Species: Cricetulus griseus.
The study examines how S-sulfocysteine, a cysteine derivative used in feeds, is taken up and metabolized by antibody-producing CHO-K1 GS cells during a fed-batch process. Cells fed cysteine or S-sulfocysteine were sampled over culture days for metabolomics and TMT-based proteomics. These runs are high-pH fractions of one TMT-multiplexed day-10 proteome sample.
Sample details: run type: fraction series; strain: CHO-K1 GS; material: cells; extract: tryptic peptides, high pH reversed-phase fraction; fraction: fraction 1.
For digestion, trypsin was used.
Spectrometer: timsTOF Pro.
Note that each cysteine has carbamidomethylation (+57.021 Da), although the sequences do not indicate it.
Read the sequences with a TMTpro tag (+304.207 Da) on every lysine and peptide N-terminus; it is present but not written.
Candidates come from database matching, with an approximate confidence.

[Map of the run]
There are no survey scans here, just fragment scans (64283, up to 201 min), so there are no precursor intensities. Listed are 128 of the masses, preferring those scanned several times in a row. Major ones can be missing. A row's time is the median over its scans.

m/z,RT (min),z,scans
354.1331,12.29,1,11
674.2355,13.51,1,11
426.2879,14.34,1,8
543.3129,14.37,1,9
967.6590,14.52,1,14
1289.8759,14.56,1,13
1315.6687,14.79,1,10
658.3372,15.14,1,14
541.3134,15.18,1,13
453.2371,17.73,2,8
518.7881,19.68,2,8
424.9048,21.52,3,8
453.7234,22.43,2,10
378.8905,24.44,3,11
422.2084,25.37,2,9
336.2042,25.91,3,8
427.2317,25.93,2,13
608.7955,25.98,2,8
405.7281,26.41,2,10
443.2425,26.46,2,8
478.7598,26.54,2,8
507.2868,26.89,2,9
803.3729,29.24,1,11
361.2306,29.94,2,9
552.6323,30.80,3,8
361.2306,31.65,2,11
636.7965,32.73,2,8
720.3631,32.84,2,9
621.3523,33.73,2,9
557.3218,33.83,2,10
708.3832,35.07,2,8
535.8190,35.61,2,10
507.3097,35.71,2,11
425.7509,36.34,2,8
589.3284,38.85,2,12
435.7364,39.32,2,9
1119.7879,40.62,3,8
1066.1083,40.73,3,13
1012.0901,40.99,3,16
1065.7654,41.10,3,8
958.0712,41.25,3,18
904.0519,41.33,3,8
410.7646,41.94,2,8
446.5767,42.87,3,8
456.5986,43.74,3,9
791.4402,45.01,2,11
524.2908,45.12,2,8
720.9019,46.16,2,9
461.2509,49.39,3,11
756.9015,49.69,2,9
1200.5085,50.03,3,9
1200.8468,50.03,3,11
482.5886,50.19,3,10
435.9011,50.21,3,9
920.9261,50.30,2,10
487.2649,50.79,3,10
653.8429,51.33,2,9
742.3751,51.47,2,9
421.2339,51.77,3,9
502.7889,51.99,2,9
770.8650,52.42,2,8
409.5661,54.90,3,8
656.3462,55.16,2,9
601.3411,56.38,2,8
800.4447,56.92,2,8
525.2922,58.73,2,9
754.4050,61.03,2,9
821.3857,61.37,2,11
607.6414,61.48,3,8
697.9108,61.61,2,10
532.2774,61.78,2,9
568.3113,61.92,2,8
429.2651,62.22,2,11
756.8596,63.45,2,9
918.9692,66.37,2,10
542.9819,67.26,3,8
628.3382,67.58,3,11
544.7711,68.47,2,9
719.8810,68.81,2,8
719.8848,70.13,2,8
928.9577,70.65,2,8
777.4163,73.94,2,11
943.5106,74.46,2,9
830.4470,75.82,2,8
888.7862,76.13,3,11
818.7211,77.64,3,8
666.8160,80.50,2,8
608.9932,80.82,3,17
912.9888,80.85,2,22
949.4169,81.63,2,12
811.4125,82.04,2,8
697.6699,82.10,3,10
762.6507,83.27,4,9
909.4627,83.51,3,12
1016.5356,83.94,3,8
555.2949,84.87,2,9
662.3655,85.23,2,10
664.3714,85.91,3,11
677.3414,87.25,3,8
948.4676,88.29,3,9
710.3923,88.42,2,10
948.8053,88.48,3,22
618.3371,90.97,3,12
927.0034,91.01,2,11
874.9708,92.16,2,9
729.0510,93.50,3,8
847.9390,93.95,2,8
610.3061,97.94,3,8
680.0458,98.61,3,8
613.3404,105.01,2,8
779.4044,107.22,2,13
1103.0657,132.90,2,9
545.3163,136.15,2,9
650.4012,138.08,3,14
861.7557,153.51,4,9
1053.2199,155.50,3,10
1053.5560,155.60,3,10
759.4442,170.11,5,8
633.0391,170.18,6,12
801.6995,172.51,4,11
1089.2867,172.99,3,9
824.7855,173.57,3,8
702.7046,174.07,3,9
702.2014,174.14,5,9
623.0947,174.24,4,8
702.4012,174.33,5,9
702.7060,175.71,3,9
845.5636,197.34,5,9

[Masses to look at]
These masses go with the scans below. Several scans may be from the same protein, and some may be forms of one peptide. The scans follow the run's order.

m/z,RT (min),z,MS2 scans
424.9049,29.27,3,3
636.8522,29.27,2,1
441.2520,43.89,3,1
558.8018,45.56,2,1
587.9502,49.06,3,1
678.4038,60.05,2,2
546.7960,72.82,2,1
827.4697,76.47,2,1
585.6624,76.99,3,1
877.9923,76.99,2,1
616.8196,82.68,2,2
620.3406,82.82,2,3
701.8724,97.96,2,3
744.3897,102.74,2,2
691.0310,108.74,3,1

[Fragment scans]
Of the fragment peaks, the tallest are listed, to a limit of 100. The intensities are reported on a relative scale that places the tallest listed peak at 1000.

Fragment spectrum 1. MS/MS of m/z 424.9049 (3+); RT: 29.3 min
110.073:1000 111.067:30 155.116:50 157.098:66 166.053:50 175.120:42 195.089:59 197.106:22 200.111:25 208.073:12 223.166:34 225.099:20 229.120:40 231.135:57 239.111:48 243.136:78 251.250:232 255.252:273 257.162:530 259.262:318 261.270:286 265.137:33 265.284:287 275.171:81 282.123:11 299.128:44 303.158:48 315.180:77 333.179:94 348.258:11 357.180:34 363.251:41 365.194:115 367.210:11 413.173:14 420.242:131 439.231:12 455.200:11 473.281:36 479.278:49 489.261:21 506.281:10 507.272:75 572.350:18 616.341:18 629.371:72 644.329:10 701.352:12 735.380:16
Peak labels:
y1 +R	175.120
y4 +AQV	473.281
y5 +V	572.350
y6 +G	629.371
b1 +D	420.242
b2 +S	507.272
b3 +H	644.329
b4 +G	701.352
y2-NH3	257.162
b2-H2O	489.261
a2	479.278
a3	616.341
internal-GV	157.098
internal-HG	195.089
internal-SH	225.099
internal-HGVA	365.194
imm H	110.073
Proposed peptide: DSHGVAQVR (99%)
Source protein: Small ribosomal subunit protein uS15 (RPS13, Q9WVH0)

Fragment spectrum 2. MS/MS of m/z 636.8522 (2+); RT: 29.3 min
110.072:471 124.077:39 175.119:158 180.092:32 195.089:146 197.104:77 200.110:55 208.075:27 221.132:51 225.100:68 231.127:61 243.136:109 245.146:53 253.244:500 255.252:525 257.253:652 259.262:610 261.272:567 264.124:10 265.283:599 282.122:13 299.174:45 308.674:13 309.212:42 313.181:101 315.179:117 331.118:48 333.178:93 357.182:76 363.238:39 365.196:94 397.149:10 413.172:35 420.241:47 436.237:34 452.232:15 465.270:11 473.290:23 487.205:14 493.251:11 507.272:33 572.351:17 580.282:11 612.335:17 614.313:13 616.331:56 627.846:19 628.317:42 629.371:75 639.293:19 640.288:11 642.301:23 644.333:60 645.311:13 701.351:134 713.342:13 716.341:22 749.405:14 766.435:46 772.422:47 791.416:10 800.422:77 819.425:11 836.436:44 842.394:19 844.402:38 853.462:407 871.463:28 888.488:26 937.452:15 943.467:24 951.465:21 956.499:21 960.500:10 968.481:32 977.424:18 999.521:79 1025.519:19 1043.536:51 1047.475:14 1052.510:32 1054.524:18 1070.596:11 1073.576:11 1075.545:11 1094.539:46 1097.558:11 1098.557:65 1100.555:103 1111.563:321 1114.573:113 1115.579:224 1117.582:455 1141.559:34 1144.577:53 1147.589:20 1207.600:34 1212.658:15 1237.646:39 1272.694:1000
Same neutral mass as scan 1, in a different charge state and at about the same time. Recurring here: that scan's b1, b2, b3, b4, y1, y4, y5 and y6.
Peak labels:
y1 +R	175.119
y4 +AQV	473.290
y5 +V	572.351
y6 +G	629.371
y7 +H	766.435
y8 +S	853.462
b1 +D	420.241
b2 +S	507.272
b3 +H	644.333
b4 +G	701.351
b5 +V	800.422
b6 +A	871.463
b6++	436.237
b7 +Q	999.521
y6-NH3	612.335
y7-NH3	749.405
y8-NH3	836.436
a3	616.331
a5	772.422
parent-H2O++	627.846
parent	1272.694
imm H	110.072
Proposed peptide: DSHGVAQVR (99%)
Source protein: Small ribosomal subunit protein uS15 (RPS13, Q9WVH0)

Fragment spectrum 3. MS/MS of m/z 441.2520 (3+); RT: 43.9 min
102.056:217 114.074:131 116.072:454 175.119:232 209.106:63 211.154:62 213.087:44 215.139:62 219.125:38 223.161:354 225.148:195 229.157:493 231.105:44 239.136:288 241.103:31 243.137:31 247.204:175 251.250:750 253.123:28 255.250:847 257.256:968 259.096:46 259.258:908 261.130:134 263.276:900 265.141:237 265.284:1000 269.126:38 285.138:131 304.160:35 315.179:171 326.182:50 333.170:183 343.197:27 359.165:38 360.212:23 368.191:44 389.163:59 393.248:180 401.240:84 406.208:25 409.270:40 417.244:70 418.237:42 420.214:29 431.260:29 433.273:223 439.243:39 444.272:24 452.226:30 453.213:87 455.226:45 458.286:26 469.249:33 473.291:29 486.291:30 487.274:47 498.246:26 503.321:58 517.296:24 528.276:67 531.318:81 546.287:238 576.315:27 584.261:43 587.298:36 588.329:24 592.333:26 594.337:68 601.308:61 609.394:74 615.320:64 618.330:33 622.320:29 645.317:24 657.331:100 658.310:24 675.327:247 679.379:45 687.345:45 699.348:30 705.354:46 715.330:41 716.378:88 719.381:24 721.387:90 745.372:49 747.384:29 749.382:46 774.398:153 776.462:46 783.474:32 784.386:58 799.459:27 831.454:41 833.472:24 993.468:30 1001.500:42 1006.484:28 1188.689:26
Peak labels:
y1 +R	175.119
y2 +E	304.160
y3 +L	417.244
y4 +E	546.287
y5 +E	675.327
y6 +V	774.398
b4	776.462
y4-H2O	528.276
y5-NH3	658.310
b2-NH3	531.318
imm E	102.056
Proposed peptide: SRVEELER (90%)
Source protein: Dynactin 3 (Dctn3, A0A3L7I3D1)

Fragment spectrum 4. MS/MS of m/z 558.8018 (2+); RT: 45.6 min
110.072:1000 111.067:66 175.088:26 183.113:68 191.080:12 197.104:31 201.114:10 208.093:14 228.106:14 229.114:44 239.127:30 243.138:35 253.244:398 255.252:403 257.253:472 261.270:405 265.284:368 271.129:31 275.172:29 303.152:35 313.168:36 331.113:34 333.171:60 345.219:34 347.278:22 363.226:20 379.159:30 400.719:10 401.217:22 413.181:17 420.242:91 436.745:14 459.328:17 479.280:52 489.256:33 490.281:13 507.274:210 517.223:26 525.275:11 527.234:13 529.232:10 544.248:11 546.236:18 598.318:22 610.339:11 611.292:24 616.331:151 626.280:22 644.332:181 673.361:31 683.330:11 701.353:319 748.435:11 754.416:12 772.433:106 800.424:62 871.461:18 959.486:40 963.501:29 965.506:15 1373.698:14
Relative to scan 2, the neutral mass is about 156.10 Da lighter. The peaks in common include scan 2's b1, b2, b3, b4, b5 and b6.
Peak labels:
b1 +D	420.242
b2 +S	507.274
b3 +H	644.332
b4 +G	701.353
b5 +V	800.424
b5++	400.719
b6 +A	871.461
a2	479.280
a4	673.361
a5	772.433
imm H	110.072
Proposed peptide: DSHGVAQV (95%)
Source protein: Small ribosomal subunit protein uS15 (RPS13, Q9WVH0)

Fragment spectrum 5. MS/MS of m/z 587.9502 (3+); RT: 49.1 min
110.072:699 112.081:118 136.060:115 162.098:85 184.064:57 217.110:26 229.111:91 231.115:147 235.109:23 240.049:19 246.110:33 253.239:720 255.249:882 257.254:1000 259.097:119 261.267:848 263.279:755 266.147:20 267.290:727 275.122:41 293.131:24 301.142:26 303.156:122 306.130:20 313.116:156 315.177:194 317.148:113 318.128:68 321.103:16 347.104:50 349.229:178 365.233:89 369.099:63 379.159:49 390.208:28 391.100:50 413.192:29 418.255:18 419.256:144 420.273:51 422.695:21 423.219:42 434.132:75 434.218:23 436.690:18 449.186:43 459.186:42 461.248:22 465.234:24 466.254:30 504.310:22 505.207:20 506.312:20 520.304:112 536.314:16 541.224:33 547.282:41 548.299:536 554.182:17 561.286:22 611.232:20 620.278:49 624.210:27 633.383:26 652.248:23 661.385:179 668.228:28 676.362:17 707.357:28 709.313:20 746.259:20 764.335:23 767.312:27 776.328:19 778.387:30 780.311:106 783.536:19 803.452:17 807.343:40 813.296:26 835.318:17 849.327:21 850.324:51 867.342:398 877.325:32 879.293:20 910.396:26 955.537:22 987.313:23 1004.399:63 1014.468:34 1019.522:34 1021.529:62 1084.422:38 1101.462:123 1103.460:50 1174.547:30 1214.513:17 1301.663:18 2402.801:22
Peak labels:
y3 +VCR	434.218
y5 +GE	620.278
y6 +C	780.311
y7 +S	867.342
y8 +H	1004.399
y9 +P	1101.462
b1 +N	419.256
b2 +E	548.299
b3 +I	661.385
y7-H2O	849.327
y7-NH3	850.324
y9-NH3	1084.422
a2	520.304
a3	633.383
internal-CGE	347.104
internal-SCGE	434.132
imm H	110.072
Proposed peptide: NEIPHSCGEVCR (99%)
Source protein: Transcriptional repressor NF-X1 (Nfx1, A0A9J7GNB4)

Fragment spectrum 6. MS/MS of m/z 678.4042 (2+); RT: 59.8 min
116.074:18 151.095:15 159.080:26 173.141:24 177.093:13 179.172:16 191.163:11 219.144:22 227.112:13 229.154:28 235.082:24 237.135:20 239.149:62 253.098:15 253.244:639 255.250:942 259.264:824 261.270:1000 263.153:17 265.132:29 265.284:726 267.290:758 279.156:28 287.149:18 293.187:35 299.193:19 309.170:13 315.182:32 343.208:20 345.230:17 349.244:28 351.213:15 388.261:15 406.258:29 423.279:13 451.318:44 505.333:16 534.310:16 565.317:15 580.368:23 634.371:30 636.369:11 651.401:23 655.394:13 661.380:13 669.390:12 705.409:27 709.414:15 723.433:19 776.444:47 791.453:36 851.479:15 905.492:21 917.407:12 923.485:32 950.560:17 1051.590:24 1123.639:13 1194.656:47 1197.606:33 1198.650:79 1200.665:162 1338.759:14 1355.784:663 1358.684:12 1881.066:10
Peak labels:
y1 +K	451.318
y2 +E	580.368
y3 +A	651.401
y5 +EA	851.479
y6 +V	950.560
b1 +T	406.258
b2 +V	505.333
b3 +E	634.371
b4 +A	705.409
b5 +A	776.444
b6 +E	905.492
parent-H2O++	669.390
Proposed peptide: TVEAAEK (90%)
Source protein: Ribosome quality control complex subunit NEMF (LOC100771080, A0A8C2MHG6)

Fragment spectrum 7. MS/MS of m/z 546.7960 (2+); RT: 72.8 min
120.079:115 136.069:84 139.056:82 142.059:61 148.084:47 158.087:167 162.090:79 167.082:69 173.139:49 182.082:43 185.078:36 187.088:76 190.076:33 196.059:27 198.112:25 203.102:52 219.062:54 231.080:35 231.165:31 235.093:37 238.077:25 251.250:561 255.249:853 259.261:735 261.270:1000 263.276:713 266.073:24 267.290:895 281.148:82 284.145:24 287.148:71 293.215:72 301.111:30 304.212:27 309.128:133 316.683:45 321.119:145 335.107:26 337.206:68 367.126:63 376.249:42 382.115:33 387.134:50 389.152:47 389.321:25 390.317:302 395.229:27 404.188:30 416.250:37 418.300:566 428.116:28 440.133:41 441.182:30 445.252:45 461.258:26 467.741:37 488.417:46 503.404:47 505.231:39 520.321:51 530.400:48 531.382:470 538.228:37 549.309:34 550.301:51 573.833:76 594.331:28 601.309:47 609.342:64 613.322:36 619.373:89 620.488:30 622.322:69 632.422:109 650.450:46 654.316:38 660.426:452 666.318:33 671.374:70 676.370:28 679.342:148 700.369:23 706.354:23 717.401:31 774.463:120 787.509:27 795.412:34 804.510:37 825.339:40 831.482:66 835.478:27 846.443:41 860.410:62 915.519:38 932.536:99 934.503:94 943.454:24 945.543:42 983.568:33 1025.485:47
Peak labels:
b1 +I	418.300
b2 +I	531.382
b3 +E	660.426
b4 +N	774.463
b5 +G	831.482
y3-H2O	301.111
a3	632.422
Proposed peptide: IIENGEN (85%) / other (15%)
Source protein: Oligoribonuclease, mitochondrial (Rexo2, G3I230)

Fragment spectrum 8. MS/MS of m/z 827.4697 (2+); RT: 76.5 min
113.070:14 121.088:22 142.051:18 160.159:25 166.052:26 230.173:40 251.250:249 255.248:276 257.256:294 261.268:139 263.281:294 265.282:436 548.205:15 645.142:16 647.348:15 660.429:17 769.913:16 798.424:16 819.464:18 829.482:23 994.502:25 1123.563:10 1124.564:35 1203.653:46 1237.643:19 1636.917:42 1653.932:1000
Peak labels:
y6	994.502
y7 +E	1123.563
b3 +IIE	660.429
parent	1653.932
Proposed peptide: IIENGENEK (45%) / other (55%)
Source protein: Oligoribonuclease, mitochondrial (Rexo2, G3I230), if the peptide is right

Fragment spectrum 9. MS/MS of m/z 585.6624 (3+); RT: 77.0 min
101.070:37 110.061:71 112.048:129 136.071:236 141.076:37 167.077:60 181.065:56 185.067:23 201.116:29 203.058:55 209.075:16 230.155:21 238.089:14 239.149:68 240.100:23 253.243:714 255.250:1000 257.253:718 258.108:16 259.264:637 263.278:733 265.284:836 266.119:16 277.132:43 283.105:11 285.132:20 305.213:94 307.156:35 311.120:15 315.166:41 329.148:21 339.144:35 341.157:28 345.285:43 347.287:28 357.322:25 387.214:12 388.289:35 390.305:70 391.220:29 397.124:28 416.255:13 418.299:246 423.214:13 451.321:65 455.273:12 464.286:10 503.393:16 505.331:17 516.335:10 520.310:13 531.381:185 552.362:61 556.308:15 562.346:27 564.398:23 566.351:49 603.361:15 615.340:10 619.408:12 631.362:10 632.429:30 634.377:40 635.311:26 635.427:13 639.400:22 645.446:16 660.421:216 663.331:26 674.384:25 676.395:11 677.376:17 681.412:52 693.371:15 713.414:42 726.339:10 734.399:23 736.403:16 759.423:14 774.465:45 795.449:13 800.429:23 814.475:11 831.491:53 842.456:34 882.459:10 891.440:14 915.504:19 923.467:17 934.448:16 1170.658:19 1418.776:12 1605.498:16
Relative to scan 7, this peptide measures about 662.39 Da heavier. The peaks in common include that scan's b1, b2, b3, b4 and b5.
Peak labels:
y2 +KT	552.362
y3 +E	681.412
y4 +N	795.449
b1 +I	418.299
b2 +I	531.381
b3 +E	660.421
b4 +N	774.465
b5 +G	831.491
b5-NH3	814.475
a1	390.305
a2	503.393
a3	632.429
cleaved tag	305.213
Proposed peptide: IIENGENEKT (90%)
Source protein: Oligoribonuclease, mitochondrial (Rexo2, G3I230)

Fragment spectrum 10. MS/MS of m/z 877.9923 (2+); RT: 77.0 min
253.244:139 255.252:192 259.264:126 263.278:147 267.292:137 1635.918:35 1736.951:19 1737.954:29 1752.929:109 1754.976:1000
Peak labels:
b9	1635.918
parent	1754.976
Proposed peptide: IIENGENEKT (60%) / other (40%)
Source protein: Oligoribonuclease, mitochondrial (Rexo2, G3I230), if the peptide is right

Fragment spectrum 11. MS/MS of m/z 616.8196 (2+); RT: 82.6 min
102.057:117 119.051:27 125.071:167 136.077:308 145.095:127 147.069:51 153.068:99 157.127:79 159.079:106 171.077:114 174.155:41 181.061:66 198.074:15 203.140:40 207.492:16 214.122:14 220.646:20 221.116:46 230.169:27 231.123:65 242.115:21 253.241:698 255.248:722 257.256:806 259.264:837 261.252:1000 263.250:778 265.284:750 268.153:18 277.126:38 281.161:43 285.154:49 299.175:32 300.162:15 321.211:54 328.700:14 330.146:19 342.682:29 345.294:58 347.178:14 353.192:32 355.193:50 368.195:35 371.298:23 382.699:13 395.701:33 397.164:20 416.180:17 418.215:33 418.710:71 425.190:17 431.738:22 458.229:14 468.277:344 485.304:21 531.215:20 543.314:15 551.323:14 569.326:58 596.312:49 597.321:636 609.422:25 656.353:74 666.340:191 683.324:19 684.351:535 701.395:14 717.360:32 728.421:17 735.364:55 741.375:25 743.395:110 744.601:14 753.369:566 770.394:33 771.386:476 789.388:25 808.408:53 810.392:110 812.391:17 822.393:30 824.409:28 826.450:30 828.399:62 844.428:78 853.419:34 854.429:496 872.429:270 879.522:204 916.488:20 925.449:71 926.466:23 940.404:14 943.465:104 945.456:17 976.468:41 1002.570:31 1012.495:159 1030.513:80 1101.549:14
Peak labels:
y2 +AL	203.140
b1 +Y	468.277
b2 +E	597.321
b3 +S	684.351
b4 +S	771.386
b5 +T	872.429
b6 +A	943.465
b7 +S	1030.513
b8 +A	1101.549
b3-H2O	666.340
b4-H2O	753.369
b5-H2O	854.429
b6-H2O	925.449
b7-H2O	1012.495
a2	569.326
a3	656.353
a4	743.395
imm Y	136.077
Proposed peptide: YESSTASAL (99%)
Source protein: Small ribosomal subunit protein uS15 (RPS13, Q9WVH0)

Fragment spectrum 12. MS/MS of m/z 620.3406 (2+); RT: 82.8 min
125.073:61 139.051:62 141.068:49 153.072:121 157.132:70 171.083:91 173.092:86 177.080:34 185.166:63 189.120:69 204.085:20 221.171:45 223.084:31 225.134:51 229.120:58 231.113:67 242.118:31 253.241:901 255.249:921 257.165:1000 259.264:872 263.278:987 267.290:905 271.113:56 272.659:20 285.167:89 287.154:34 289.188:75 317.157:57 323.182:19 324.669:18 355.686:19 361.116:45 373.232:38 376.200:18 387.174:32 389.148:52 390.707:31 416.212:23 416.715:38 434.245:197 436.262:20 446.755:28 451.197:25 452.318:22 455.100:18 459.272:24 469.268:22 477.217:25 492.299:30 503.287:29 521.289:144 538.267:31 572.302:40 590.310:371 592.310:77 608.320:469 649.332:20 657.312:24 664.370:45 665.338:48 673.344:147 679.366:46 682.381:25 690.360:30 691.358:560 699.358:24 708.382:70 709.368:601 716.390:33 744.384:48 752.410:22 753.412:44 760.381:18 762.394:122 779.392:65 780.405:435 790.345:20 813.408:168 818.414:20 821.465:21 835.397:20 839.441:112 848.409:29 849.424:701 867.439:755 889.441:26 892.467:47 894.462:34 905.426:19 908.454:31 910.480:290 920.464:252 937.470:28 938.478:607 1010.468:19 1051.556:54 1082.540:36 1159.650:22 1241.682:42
Peak labels:
b2 +ES	521.289
b3 +S	608.320
b4 +T	709.368
b5 +A	780.405
b6 +S	867.439
b7 +A	938.478
b8 +L	1051.556
b3-H2O	590.310
b4-H2O	691.358
b5-H2O	762.394
b6-H2O	849.424
b7-H2O	920.464
a5	752.410
a6	839.441
a7	910.480
Proposed peptide: ESSTASALVA (99%)
Source protein: Small ribosomal subunit protein uS15 (RPS13, Q9WVH0)

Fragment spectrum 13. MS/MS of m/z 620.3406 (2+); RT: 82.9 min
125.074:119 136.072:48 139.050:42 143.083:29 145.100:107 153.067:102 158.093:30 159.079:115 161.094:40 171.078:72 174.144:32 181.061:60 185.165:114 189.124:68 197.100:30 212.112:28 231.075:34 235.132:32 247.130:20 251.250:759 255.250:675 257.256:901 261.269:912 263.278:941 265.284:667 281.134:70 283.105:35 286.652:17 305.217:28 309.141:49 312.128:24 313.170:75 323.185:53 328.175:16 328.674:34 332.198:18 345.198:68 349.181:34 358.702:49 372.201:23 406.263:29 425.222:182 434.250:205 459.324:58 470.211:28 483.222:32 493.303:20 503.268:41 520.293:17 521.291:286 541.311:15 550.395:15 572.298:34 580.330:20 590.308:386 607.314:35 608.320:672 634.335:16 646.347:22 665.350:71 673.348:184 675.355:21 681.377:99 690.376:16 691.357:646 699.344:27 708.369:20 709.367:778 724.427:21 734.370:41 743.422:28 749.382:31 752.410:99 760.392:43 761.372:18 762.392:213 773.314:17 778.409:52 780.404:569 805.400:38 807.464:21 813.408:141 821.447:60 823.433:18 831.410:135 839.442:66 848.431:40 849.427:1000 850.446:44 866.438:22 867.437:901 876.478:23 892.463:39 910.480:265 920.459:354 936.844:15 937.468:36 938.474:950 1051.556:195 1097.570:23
Same precursor as scan 12 and at about the same time. The peaks in common include that scan's b2, b3, b4, b5, b6, b7 and b8.
Peak labels:
y2 +VA	189.124
b2 +ES	521.291
b3 +S	608.320
b4 +T	709.367
b5 +A	780.404
b6 +S	867.437
b7 +A	938.474
b8 +L	1051.556
b3-H2O	590.308
b4-H2O	691.357
b5-H2O	762.392
b6-H2O	849.427
b7-H2O	920.459
a1	406.263
a3	580.330
a4	681.377
a5	752.410
a6	839.442
a7	910.480
Proposed peptide: ESSTASALVA (99%)
Source protein: Small ribosomal subunit protein uS15 (RPS13, Q9WVH0)

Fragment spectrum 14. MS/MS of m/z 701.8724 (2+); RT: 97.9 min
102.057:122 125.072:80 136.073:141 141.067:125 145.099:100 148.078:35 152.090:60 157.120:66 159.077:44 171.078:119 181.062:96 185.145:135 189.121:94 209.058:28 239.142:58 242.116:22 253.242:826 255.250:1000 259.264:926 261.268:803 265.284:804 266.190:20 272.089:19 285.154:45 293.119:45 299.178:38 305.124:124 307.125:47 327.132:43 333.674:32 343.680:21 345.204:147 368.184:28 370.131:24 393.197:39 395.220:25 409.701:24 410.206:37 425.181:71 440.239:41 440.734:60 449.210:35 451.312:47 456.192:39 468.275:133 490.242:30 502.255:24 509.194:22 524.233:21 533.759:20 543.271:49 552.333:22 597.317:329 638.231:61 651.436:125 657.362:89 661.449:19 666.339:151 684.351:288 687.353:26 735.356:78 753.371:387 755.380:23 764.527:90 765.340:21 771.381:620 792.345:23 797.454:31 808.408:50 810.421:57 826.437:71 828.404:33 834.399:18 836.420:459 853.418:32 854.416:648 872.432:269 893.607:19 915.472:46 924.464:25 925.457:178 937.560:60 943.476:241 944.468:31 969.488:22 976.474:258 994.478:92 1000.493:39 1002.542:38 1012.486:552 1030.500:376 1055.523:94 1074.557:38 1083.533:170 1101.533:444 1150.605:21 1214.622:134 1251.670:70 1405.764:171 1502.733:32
Relative to scan 12, the neutral mass is about 163.06 Da heavier. Moved by the same mass: scan 12's b2 to 684.351 (b3 here), b3 to 771.381 (b4 here), b4 to 872.432 (b5 here), b5 to 943.476 (b6 here), b6 to 1030.500 (b7 here).
Peak labels:
y2 +VA	189.121
b1 +Y	468.275
b2 +E	597.317
b3 +S	684.351
b4 +S	771.381
b5 +T	872.432
b6 +A	943.476
b7 +S	1030.500
b8 +A	1101.533
b9 +L	1214.622
b3-H2O	666.339
b4-H2O	753.371
b5-H2O	854.416
b6-H2O	925.457
b7-H2O	1012.486
b8-H2O	1083.533
a6	915.472
imm Y	136.073
Proposed peptide: YESSTASALVA (99%)
Source protein: Small ribosomal subunit protein uS15 (RPS13, Q9WVH0)

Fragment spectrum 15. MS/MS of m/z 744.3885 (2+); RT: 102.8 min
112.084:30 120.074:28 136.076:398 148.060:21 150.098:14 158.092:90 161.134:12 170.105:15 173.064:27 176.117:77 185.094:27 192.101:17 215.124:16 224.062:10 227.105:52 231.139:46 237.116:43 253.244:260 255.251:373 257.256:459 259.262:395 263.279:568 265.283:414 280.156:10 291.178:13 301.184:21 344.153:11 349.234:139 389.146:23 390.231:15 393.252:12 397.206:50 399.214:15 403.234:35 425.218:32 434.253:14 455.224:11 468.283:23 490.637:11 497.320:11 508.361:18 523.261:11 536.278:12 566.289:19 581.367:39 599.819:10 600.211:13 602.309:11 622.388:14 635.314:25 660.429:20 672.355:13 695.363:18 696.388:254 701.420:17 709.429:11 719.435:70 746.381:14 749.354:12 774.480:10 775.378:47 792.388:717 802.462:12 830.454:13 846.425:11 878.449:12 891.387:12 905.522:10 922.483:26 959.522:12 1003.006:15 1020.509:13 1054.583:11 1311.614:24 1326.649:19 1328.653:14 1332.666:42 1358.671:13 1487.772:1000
Peak labels:
y3 +IDR	403.234
y4 +Y	566.289
y6 +PE	792.388
y8 +LD	1020.509
b1 +Y	468.283
b2 +L	581.367
b3 +D	696.388
b5 +PE	922.483
y1-NH3	158.092
parent	1487.772
imm Y	136.076
Proposed peptide: YLDPEYIDR (90%)
Source protein: Dynactin 3 (Dctn3, A0A3L7I3D1)

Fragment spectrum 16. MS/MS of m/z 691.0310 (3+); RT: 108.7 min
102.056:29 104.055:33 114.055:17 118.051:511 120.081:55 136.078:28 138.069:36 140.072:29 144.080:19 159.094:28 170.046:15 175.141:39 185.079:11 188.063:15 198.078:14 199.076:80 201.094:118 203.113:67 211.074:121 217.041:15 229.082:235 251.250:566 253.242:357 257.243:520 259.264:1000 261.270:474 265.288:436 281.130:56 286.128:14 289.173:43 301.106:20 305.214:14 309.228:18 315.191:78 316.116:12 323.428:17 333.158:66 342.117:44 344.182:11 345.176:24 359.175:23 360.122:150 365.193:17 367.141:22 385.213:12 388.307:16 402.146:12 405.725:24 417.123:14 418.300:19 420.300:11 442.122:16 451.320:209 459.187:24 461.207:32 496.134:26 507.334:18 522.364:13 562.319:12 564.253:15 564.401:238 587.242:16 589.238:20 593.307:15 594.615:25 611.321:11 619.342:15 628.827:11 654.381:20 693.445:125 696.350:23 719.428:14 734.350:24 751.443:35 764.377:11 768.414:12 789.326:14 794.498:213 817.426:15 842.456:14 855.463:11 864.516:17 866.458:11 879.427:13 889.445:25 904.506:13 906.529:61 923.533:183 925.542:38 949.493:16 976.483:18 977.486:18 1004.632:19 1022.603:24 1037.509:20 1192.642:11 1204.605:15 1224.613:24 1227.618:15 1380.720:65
Peak labels: none made
Proposed peptide: none found

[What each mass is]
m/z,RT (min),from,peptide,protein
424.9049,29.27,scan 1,DSHGVAQVR,RPS13
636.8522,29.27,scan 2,DSHGVAQVR,RPS13
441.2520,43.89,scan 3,SRVEELER,Dctn3
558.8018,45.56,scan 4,DSHGVAQV,RPS13
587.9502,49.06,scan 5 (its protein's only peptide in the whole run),NEIPHSCGEVCR,Nfx1 (rests on one peptide)
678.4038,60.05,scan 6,TVEAAEK,Ribosome quality control complex subunit NEMF (A0A8C2MHG6)
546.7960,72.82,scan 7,IIENGEN,Rexo2
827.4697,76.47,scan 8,IIENGENEK (only a guess),"Rexo2, if the peptide is right"
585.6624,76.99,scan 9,IIENGENEKT,Rexo2
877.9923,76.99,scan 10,IIENGENEKT (uncertain),"Rexo2, if the peptide is right"
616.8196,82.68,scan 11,YESSTASAL,RPS13
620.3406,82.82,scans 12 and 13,ESSTASALVA,RPS13
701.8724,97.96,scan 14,YESSTASALVA,RPS13
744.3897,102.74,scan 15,YLDPEYIDR,Dctn3
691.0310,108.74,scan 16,unlabelled,-

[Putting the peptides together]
- Scans 1, 2, 4, 11, 12, 13 and 14: 5 peptides of Small ribosomal subunit protein uS15 (RPS13, Q9WVH0). These scans cover residues 56-64 and 141-151 of its 151 residues.
- Scans 3 and 15: 2 peptides of Dynactin 3 (Dctn3, A0A3L7I3D1). These scans cover residues 12-19 and 67-75 of its 186 residues.
- Scans 7 and 9: 2 peptides of Oligoribonuclease, mitochondrial (Rexo2, G3I230). These scans cover residues 226-235 of its 237 residues. Scans 8 and 10 may belong here too.